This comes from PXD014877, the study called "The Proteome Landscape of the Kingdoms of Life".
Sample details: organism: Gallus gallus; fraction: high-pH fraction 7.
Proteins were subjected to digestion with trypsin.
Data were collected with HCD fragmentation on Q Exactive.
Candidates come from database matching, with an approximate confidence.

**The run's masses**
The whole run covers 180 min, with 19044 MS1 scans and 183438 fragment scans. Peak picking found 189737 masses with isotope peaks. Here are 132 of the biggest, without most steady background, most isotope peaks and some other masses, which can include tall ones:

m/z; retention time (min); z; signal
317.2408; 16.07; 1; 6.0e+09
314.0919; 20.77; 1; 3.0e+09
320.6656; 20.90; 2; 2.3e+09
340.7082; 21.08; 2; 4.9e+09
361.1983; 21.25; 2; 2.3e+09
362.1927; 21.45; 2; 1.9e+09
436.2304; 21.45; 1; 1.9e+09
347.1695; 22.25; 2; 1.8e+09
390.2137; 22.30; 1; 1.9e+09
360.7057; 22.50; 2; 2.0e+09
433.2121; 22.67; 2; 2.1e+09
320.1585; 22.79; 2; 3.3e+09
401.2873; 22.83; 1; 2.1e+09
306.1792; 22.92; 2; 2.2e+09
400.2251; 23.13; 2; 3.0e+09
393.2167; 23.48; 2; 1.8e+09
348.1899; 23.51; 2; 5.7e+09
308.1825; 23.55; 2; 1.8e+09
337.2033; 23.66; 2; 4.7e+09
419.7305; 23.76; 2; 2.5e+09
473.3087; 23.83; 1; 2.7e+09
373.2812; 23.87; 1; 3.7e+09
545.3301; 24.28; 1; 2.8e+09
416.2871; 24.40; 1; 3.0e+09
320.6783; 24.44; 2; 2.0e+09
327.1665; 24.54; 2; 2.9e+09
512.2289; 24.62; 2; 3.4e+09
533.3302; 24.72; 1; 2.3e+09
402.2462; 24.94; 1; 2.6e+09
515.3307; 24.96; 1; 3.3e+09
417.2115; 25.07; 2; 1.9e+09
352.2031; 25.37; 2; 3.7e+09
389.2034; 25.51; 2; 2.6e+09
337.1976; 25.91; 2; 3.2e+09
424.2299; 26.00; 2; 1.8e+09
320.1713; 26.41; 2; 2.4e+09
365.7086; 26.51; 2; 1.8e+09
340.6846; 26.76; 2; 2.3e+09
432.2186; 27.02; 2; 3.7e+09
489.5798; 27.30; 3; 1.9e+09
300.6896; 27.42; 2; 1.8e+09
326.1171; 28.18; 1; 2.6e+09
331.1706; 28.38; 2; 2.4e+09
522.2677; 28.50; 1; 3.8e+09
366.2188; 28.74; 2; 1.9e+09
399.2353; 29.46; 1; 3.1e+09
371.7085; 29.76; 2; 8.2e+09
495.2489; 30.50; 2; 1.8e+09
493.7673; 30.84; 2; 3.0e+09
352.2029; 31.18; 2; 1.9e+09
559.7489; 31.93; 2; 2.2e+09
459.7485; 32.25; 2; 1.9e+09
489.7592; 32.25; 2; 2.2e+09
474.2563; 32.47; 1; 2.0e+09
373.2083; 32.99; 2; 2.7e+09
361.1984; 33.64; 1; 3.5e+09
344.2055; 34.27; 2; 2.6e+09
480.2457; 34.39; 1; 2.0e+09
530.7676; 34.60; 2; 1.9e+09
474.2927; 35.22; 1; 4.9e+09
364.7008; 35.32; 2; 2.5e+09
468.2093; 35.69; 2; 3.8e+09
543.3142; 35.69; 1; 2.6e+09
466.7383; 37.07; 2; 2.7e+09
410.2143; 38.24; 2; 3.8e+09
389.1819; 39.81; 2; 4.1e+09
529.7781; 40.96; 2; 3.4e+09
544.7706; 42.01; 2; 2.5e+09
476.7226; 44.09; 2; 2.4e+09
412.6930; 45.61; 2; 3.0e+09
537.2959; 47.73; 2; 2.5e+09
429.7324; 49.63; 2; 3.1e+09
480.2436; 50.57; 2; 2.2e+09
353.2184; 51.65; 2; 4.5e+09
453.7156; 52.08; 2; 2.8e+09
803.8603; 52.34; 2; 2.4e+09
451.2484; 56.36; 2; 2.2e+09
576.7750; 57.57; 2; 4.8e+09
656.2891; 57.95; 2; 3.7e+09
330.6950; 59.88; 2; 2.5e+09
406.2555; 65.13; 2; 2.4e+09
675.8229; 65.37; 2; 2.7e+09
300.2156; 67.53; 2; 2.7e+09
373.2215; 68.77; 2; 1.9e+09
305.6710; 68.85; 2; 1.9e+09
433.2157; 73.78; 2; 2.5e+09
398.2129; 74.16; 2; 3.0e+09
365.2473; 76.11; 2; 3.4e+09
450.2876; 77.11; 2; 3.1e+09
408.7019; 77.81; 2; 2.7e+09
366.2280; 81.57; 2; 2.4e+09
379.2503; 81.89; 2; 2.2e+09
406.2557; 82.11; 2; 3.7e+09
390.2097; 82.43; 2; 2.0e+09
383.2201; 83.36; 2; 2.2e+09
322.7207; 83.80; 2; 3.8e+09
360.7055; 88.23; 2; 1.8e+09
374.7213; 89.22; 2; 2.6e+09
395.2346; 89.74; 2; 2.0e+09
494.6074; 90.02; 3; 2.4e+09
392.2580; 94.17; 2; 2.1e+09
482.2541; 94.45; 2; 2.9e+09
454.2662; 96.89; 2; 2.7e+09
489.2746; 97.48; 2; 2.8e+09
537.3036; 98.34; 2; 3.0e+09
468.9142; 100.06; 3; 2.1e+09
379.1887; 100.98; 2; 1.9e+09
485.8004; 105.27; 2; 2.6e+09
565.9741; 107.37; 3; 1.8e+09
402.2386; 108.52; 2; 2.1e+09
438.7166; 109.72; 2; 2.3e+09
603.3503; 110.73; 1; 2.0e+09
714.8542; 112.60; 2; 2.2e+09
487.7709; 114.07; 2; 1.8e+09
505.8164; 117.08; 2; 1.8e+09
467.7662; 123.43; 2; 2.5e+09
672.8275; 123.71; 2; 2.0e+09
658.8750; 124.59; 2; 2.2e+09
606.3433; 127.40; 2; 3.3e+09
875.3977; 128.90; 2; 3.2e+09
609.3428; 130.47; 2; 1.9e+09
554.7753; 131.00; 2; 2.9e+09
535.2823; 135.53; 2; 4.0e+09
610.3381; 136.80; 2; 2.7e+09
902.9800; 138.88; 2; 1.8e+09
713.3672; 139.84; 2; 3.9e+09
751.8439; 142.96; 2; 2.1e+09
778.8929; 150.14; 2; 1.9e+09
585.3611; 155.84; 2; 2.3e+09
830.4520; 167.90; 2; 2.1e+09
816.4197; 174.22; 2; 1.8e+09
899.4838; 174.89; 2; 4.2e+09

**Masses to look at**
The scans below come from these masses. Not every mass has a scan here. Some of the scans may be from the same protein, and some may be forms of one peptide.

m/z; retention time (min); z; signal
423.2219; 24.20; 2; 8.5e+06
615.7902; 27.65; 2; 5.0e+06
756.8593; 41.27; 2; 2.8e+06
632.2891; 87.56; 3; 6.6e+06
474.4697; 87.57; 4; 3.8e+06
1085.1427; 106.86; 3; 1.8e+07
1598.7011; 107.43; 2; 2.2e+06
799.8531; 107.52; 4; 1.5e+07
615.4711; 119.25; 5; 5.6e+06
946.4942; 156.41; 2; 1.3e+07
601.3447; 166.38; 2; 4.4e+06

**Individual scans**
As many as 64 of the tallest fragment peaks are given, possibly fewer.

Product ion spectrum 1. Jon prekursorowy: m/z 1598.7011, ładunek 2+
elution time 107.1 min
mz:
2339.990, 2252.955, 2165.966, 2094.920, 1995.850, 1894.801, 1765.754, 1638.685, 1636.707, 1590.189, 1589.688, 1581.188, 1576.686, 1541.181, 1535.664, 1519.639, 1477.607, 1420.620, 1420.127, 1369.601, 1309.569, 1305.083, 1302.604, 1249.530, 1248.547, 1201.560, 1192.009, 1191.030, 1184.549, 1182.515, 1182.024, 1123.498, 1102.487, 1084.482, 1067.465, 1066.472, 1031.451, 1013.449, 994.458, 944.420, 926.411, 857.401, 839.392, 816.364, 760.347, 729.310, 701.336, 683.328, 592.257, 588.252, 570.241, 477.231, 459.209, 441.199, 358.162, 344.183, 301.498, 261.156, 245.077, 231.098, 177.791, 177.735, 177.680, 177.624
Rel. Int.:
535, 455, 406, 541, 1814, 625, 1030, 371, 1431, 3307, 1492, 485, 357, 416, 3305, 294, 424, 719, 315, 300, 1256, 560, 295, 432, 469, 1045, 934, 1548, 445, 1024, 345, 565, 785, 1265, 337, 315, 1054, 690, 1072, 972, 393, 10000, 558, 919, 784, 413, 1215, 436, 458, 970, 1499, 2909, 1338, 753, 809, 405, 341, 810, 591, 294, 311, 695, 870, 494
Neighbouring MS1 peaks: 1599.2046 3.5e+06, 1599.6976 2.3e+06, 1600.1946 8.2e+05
Fragment assignments:
231.098 → TE internal
245.077 → b2
261.156 → y2
344.183 → ELT internal
358.162 → b3
441.199 → b4-H2O
459.209 → b4
477.231 → y4
570.241 → b5-H2O
588.252 → b5
592.257 → y5
683.328 → b6-H2O
701.336 → b6
760.347 → y7
816.364 → b7
839.392 → y8-H2O
857.401 → y8
926.411 → b8-H2O
944.420 → b8
994.458 → y9
1013.449 → b9-H2O
1031.451 → b9
1084.482 → b10-H2O
1102.487 → b10
1123.498 → y10
1182.024 → y22-H2O++
1182.515 → y22-NH3++
1184.549 → b11-NH3
1191.030 → y22++
1201.560 → b11
1248.547 → y23++
1302.604 → b12
1305.083 → y24++
1309.569 → y12
1369.601 → y25++
1420.127 → y26++
1420.620 → y26++ iso1
1535.664 → y14
1541.181 → y28++
1589.688 → precursor-H2O++
1590.189 → precursor-NH3++
1636.707 → y15
1765.754 → y16
1894.801 → y17
1995.850 → y18
2094.920 → y19
2165.966 → y20
2252.955 → y21
2339.990 → b21
Best match: DELTELDQSAVTEETPEGEEHPPADSENK
Conf.: near certain
Next best: none in contention
From: SERPINE1 mRNA binding protein 1 (SERBP1, A0A8V1A031)

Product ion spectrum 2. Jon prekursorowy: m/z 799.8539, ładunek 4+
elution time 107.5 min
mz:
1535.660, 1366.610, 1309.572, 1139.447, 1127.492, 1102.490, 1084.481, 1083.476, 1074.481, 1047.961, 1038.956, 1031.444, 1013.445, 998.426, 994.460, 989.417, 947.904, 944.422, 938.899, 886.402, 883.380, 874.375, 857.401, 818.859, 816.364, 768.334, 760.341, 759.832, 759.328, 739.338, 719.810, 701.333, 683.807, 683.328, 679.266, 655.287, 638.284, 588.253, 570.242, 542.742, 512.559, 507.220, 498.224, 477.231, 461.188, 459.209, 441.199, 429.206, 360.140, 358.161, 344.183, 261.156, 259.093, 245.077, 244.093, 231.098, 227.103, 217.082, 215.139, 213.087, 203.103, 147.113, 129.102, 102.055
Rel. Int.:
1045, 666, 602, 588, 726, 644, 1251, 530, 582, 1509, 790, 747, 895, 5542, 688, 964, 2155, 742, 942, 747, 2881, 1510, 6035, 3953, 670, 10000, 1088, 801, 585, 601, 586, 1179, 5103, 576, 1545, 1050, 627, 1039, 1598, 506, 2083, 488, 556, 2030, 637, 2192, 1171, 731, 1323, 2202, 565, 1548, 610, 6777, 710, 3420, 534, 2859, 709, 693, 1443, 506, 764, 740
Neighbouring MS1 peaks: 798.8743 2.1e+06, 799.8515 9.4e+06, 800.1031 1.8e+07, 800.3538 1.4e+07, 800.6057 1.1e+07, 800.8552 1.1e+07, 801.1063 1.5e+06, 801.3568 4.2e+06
Same neutral mass as scan 1, at another charge and at about the same time. The peaks in common include that scan's b10, y2, y4, y7, y8, y9, y12 and y14.
Fragment assignments:
102.055 → E immonium
129.102 → y1-H2O
147.113 → y1
203.103 → TE-CO internal
213.087 → TE-H2O internal
215.139 → LT internal
217.082 → a2
227.103 → PE internal
231.098 → TE internal
244.093 → DQ internal
245.077 → b2
259.093 → EE internal
261.156 → y2
344.183 → ELT internal
358.161 → b3
360.140 → TEE internal
429.206 → y8++
441.199 → b4-H2O
459.209 → b4
461.188 → TEET internal
477.231 → y4
512.559 → y14+++
570.242 → b5-H2O
588.253 → b5
655.287 → y12++
679.266 → PEGEEH internal
683.328 → b6-H2O
701.333 → b6
719.810 → y13++
759.328 → y14-H2O++
759.832 → y14-H2O++ iso1
760.341 → y7
768.334 → y14++
816.364 → b7
818.859 → y15++
857.401 → y8
874.375 → y16-H2O++
883.380 → y16++
938.899 → y17-H2O++
944.422 → b8
947.904 → y17++
989.417 → y18-H2O++
994.460 → y9
998.426 → y18++
1013.445 → b9-H2O
1038.956 → y19-H2O++
1047.961 → y19++
1074.481 → y20-H2O++
1083.476 → y20++
1084.481 → b10-H2O
1102.490 → b10
1309.572 → y12
1535.660 → y14
Best match: DELTELDQSAVTEETPEGEEHPPADSENK
Conf.: near certain
Next best: none in contention
From: SERPINE1 mRNA binding protein 1 (SERBP1, A0A8V1A031)

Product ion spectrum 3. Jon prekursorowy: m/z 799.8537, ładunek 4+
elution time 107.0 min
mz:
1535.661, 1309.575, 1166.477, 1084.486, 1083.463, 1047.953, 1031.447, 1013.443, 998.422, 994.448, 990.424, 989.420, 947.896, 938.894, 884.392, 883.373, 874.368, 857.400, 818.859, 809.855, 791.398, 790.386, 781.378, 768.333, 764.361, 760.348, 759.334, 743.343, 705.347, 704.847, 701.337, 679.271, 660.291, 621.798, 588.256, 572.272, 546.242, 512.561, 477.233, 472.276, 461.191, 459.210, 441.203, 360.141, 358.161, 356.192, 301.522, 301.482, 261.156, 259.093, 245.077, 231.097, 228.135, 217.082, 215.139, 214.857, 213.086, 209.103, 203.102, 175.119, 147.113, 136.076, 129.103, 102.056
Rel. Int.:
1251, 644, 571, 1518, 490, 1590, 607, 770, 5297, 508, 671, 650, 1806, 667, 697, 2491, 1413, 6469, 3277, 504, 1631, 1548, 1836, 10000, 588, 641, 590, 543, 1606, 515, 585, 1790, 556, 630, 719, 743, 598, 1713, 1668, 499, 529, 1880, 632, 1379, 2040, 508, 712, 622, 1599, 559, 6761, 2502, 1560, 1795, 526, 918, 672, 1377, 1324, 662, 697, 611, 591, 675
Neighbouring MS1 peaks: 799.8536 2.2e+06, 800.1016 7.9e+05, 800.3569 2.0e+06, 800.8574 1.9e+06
Same precursor as scan 2. Recurring here: scan 2's y14++, y14+++, y15++, y16++, y17++, y18++, y19++ and y20++.
Fragment assignments:
102.056 → E immonium
129.103 → y1-H2O
147.113 → y1
203.102 → TE-CO internal
213.086 → TE-H2O internal
215.139 → LT internal
217.082 → a2
231.097 → TE internal
245.077 → b2
259.093 → EE internal
261.156 → y2
358.161 → b3
360.141 → TEE internal
441.203 → b4-H2O
459.210 → b4
461.191 → TEET internal
477.233 → y4
512.561 → y14+++
546.242 → y15+++
588.256 → b5
679.271 → PEGEEH internal
701.337 → b6
759.334 → y14-H2O++
760.348 → y7
768.333 → y14++
809.855 → y15-H2O++
818.859 → y15++
857.400 → y8
874.368 → y16-H2O++
883.373 → y16++
938.894 → y17-H2O++
947.896 → y17++
989.420 → y18-H2O++
994.448 → y9
998.422 → y18++
1013.443 → b9-H2O
1031.447 → b9
1047.953 → y19++
1083.463 → y20++
1084.486 → b10-H2O
1309.575 → y12
1535.661 → y14
Best match: DELTELDQSAVTEETPEGEEHPPADSENK
Conf.: near certain
Next best: none in contention
From: SERPINE1 mRNA binding protein 1 (SERBP1, A0A8V1A031)

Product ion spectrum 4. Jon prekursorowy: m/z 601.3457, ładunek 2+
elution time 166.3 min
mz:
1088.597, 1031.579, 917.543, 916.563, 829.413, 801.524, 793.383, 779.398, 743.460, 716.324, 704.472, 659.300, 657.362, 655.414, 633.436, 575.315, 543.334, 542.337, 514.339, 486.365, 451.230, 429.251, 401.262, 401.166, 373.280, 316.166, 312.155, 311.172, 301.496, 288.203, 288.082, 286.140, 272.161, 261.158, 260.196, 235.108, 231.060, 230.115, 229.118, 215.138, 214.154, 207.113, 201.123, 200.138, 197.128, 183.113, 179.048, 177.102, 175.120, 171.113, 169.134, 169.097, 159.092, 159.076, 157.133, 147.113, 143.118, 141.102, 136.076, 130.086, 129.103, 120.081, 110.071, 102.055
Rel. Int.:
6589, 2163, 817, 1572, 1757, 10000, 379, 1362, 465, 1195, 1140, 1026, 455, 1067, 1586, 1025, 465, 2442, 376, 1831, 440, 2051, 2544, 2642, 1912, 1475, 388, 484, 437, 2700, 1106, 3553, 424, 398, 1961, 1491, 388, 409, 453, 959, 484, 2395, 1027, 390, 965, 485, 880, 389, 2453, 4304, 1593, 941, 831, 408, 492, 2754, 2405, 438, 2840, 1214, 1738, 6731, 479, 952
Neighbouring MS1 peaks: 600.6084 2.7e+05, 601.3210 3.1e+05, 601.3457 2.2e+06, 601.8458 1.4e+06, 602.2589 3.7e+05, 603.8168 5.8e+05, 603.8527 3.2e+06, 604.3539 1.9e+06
Fragment assignments:
120.081 → F immonium
129.103 → y1-H2O
130.086 → y1-NH3
141.102 → PA-CO internal
143.118 → a2
147.113 → y1
169.097 → PA internal
171.113 → b2
231.060 → DD internal
260.196 → y2
261.158 → FL internal
286.140 → b3
288.082 → GDD internal
316.166 → PAF internal
373.280 → y3
401.166 → b4
401.262 → y7++
429.251 → PAFL internal
486.365 → y4
542.337 → PAFLL internal
633.436 → y5
655.414 → PAFLLL internal
704.472 → y6
716.324 → b7
801.524 → y7
829.413 → b8
916.563 → y8
1031.579 → y9
1088.597 → y10
Best match: LGDDPAFLLLK
Conf.: near certain
Next best: none in contention
From: snRNA-activating protein complex subunit 4 (SNAPC4, A0A8V1ACK4)

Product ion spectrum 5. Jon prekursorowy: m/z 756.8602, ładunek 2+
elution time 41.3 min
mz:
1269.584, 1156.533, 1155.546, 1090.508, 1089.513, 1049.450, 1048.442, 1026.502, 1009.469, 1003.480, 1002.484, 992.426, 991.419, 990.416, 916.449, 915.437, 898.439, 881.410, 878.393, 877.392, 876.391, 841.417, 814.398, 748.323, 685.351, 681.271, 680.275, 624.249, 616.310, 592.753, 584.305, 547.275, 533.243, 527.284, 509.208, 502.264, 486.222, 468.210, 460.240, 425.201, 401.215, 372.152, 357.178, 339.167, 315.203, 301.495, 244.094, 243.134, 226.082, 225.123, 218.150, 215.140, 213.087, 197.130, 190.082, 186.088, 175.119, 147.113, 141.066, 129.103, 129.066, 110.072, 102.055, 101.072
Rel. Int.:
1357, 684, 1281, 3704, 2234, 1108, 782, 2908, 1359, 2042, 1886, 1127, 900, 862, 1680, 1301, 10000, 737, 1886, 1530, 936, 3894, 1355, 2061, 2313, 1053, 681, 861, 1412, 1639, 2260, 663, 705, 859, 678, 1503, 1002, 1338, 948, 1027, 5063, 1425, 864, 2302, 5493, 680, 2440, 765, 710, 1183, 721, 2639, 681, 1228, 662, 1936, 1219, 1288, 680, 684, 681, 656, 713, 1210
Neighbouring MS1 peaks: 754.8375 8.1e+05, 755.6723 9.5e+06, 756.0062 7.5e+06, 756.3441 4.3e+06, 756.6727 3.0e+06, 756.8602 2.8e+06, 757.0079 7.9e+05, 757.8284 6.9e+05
Fragment assignments:
101.072 → Q immonium
102.055 → a1
175.119 → y1
186.088 → QG internal
215.140 → a2
225.123 → b2-H2O
226.082 → NE-H2O internal
243.134 → b2
244.094 → NE internal
339.167 → b3-H2O
357.178 → b3
372.152 → NEQ internal
401.215 → y3
468.210 → b4-H2O
486.222 → b4
502.264 → y4
616.310 → y5
841.417 → y7
878.393 → b8-H2O
881.410 → y8-NH3
898.439 → y8
1009.469 → y9-NH3
1026.502 → y9
1155.546 → y10
1269.584 → y11
Best match: ELNEQGPQNTPER with an M+1 precursor
Conf.: near certain
Next best: none in contention
From: snRNA-activating protein complex subunit 4 (SNAPC4, A0A8V1ACK4)

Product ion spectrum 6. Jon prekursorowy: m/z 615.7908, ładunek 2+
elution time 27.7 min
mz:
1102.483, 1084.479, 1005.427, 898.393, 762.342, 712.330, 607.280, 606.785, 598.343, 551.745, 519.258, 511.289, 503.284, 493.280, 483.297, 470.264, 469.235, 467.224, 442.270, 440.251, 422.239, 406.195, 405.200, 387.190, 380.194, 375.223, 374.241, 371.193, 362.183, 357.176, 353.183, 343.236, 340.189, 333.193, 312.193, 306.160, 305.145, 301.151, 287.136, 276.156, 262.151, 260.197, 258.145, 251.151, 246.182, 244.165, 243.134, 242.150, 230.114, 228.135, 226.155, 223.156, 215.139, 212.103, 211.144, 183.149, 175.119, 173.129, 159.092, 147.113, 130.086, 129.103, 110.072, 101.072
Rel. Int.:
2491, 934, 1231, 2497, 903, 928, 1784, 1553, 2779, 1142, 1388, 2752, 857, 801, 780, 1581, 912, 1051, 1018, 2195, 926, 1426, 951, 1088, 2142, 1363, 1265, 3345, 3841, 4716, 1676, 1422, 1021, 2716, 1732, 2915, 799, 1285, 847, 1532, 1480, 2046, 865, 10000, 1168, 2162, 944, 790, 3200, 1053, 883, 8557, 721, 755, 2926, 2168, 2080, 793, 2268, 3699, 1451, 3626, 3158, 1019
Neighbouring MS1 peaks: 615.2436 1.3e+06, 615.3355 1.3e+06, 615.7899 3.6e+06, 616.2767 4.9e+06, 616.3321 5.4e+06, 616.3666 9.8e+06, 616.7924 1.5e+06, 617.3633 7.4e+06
Fragment assignments:
129.103 → y1-H2O
130.086 → y1-NH3
147.113 → y1
159.092 → W immonium
226.155 → b2
333.193 → y2
519.258 → y4
551.745 → y10++
606.785 → precursor-H2O++
607.280 → precursor-NH3++
712.330 → b7
762.342 → y7
898.393 → b9
1005.427 → y9
1084.479 → b10
1102.483 → y10
Best match: KPNEGADGQ[Deamidated]WK
Conf.: near certain
Next best: none in contention
From: SERPINE1 mRNA binding protein 1 (SERBP1, A0A8V1A031)

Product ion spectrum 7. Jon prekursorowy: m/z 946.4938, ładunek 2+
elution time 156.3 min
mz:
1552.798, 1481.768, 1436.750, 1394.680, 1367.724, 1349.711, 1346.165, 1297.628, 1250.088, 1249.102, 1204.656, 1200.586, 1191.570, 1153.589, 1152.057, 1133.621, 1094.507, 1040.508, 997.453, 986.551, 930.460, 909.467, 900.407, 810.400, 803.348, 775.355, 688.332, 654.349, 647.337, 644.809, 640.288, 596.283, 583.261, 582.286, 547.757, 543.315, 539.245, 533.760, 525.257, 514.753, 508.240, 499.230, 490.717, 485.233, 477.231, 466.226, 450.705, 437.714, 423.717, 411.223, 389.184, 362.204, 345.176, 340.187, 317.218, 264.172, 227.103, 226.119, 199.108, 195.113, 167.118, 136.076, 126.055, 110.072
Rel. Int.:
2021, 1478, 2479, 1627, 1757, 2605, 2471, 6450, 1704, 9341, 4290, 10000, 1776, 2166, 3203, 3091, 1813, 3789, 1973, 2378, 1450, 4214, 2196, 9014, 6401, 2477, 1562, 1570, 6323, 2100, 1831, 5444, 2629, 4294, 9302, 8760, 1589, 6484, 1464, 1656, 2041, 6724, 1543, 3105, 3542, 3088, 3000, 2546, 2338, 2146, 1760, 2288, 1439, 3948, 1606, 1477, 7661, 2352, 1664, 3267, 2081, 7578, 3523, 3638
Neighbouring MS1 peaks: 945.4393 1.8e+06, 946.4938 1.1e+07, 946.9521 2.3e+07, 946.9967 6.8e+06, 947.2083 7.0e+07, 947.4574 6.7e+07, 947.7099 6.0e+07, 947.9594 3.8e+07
Fragment assignments: no ion series assigned
Best match: no peptide assigned
Seems to contain ions of: YGPQYGHPPPPPPPPEYGPHADSPVLMVYGLDQSK [z=4] - y3 362.204, y4 477.231, y6 647.337, b7 803.348, y7 810.400, y8 909.467, b9 997.453, y9 1040.508, b10 1094.507, y10 1153.589, y12 1349.711, y13 1436.750

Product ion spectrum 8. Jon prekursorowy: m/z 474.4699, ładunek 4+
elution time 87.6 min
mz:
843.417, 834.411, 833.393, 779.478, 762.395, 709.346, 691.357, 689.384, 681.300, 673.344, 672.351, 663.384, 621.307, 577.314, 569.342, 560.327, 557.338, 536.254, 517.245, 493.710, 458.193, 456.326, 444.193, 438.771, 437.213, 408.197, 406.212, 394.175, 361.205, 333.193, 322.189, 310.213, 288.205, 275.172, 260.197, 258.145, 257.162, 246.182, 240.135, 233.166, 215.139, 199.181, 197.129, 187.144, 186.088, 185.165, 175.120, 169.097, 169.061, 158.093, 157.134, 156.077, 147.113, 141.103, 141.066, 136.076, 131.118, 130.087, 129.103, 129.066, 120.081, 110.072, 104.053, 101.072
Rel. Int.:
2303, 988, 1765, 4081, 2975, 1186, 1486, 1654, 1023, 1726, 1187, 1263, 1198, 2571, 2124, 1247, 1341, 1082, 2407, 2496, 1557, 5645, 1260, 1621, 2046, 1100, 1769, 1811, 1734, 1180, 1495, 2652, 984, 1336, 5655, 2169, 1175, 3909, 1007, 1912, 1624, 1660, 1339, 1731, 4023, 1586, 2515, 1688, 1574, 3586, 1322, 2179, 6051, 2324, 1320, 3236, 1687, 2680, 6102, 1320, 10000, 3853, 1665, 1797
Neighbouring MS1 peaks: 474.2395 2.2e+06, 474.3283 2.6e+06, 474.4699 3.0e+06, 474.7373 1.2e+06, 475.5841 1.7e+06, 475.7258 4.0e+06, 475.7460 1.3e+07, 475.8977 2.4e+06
Fragment assignments:
101.072 → Q immonium
104.053 → M immonium
110.072 → H immonium
120.081 → F immonium
129.103 → y1-H2O
130.087 → y1-NH3
136.076 → Y immonium
147.113 → y1
158.093 → a2
169.061 → b2-NH3
186.088 → b2
257.162 → y2-H2O
258.145 → y2-NH3
275.172 → y2
322.189 → HAI internal
406.212 → y3
458.193 → b7++
493.710 → b8++
517.245 → y4-NH3
681.300 → b11++
Best match: GQYEHYHAIFDQMQK
Conf.: near certain
Next best: none in contention
From: non-specific serine/threonine protein kinase (NEK1, A0A8V0Y074)

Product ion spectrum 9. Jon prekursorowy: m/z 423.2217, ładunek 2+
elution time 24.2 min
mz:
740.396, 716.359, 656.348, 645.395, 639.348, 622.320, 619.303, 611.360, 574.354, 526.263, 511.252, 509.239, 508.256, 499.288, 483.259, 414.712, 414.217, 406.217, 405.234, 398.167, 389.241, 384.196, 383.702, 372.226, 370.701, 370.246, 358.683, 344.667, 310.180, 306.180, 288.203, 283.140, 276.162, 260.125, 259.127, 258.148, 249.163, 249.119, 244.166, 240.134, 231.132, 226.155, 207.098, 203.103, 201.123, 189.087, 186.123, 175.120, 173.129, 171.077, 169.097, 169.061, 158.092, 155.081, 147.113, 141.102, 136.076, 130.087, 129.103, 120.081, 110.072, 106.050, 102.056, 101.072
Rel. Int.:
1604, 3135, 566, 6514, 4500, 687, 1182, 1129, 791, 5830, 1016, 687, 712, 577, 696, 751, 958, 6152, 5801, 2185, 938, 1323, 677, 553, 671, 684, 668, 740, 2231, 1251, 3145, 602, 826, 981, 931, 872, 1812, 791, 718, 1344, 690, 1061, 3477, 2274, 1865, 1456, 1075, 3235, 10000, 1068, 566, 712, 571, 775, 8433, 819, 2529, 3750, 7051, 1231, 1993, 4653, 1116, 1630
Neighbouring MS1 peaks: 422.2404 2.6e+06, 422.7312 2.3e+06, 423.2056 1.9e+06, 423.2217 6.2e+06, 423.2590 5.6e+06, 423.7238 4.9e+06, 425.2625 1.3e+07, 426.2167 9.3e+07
Fragment assignments:
106.050 → y1
189.087 → y2-H2O
207.098 → y2
226.155 → b2
283.140 → PAN internal
370.701 → b7++
398.167 → PAND internal
414.217 → precursor-H2O++
414.712 → precursor-NH3++
508.256 → b5-H2O
509.239 → b5-NH3
511.252 → PANDI internal
526.263 → b5
622.320 → b6-NH3
639.348 → b6
740.396 → b7
Best match: KPANDITS
Conf.: very likely
Next best: none in contention
From: SERPINE1 mRNA binding protein 1 (SERBP1, A0A8V1A031) (or a close relative)

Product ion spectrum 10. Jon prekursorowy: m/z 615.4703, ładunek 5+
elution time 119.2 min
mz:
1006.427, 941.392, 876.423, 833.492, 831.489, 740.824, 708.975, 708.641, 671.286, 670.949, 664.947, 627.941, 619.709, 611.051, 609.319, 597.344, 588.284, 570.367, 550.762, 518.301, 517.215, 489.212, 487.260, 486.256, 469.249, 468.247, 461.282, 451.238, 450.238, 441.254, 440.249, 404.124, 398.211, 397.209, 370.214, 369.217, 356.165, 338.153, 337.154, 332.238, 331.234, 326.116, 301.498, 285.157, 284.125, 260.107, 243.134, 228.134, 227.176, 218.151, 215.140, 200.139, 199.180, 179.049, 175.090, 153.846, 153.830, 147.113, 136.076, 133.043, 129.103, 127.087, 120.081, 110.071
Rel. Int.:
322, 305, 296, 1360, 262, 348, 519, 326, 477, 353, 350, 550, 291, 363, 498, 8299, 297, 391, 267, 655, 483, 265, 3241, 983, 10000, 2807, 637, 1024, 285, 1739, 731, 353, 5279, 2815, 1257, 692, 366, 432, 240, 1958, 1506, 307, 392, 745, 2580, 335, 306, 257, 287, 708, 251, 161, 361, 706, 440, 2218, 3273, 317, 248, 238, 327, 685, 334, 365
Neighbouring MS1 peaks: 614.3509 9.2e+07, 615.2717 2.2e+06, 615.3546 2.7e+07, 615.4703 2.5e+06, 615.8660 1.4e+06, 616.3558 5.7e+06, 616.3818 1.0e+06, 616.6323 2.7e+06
Fragment assignments:
110.071 → H immonium
120.081 → F immonium
175.090 → a2
356.165 → y5++
627.941 → y16+++
670.949 → y17+++
671.286 → y17+++ iso1
708.641 → y18+++
708.975 → y18+++ iso1
740.824 → y12++
941.392 → y16++
Best match: AMTEMQGSLLESNEAHAEDSVMDHHFR with an M+1 precursor
Conf.: long shot
Next best: none in contention
From: SERPINE1 mRNA binding protein 1 (SERBP1, A0A8V1A031), if the peptide is right

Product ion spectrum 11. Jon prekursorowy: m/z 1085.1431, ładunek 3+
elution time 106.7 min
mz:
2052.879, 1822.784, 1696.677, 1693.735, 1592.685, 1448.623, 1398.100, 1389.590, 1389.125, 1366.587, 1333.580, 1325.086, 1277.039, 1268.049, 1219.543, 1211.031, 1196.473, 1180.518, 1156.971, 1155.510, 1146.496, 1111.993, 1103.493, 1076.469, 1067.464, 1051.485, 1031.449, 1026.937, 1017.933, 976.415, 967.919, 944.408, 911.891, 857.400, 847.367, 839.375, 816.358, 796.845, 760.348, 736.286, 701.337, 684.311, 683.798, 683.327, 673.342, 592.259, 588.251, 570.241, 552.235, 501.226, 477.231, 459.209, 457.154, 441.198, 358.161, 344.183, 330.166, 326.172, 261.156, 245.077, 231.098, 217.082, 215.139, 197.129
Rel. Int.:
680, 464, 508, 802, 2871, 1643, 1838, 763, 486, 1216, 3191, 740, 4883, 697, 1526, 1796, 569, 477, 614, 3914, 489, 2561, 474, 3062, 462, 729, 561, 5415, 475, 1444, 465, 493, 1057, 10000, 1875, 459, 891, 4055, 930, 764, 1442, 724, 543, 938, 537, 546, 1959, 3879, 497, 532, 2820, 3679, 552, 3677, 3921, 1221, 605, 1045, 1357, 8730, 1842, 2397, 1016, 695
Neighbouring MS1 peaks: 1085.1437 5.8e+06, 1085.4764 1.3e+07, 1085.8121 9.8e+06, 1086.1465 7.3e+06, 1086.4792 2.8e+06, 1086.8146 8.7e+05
Relative to scan 1, the neutral mass is about 57.02 Da heavier. Shared peaks include that scan's b7, b8, b9, y2, y4, y5, y7 and y8. Moved by the same mass: that scan's y9 to 1051.485, y10 to 1180.518, y12 to 1366.587, y14 to 1592.685, y15 to 1693.735.
Fragment assignments:
197.129 → LT-H2O internal
215.139 → LT internal
217.082 → a2
231.098 → TE internal
245.077 → b2
261.156 → y2
326.172 → ELT-H2O internal
330.166 → a3
344.183 → ELT internal
358.161 → b3
441.198 → b4-H2O
459.209 → b4
477.231 → y4
570.241 → b5-H2O
588.251 → b5
592.259 → y5
673.342 → a6
683.327 → b6-H2O
683.798 → y12++
701.337 → b6
736.286 → PEGEEH[Carbamidomethyl] internal
760.348 → y7
796.845 → y14++
816.358 → b7
847.367 → y15++
857.400 → y8
911.891 → y16++
944.408 → b8
976.415 → y17++
1017.933 → y18-H2O++
1026.937 → y18++
1031.449 → b9
1051.485 → y9
1067.464 → y19-H2O++
1076.469 → y19++
1111.993 → y20++
1146.496 → y21-H2O++
1155.510 → y21++
1180.518 → y10
1211.031 → y22-NH3++
1219.543 → y22++
1268.049 → y23-H2O++
1277.039 → y23++
1325.086 → y24-NH3++
1333.580 → y24++
1366.587 → y12
1389.590 → y25-NH3++
1398.100 → y25++
1448.623 → y26++
1592.685 → y14
1693.735 → y15
1822.784 → y16
2052.879 → y18
Best match: DELTELDQSAVTEETPEGEEH[Carbamidomethyl]PPADSENK
Conf.: very likely
Next best: none in contention
From: SERPINE1 mRNA binding protein 1 (SERBP1, A0A8V1A031)

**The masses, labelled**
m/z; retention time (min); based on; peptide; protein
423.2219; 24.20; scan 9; KPANDITS; SERBP1 (or a close relative)
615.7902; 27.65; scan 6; KPNEGADGQ[Deamidated]WK; SERBP1
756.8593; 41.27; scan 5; ELNEQGPQNTPER with an M+1 precursor; SNAPC4
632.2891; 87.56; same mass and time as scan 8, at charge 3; GQYEHYHAIFDQMQK; NEK1
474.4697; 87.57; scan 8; GQYEHYHAIFDQMQK; NEK1
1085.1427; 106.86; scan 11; DELTELDQSAVTEETPEGEEH[Carbamidomethyl]PPADSENK; SERBP1
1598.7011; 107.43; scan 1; DELTELDQSAVTEETPEGEEHPPADSENK; SERBP1
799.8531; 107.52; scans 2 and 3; DELTELDQSAVTEETPEGEEHPPADSENK; SERBP1
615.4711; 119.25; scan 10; AMTEMQGSLLESNEAHAEDSVMDHHFR with an M+1 precursor (only a guess); SERBP1, if the peptide is right
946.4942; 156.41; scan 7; unassigned; -
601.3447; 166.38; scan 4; LGDDPAFLLLK; SNAPC4

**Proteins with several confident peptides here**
- Scans 1, 2, 3, 6, 9 and 11: 3 peptides of SERPINE1 mRNA binding protein 1 (SERBP1, A0A8V1A031). These scans cover residues 256-284, 321-331 and 373-380 of its 448 residues. 1 of the peptides could also come from a close relative. Scan 10 may belong here too.
- Scans 4 and 5: 2 peptides of snRNA-activating protein complex subunit 4 (SNAPC4, A0A8V1ACK4). These scans cover residues 951-963 and 1388-1398 of its 1518 residues.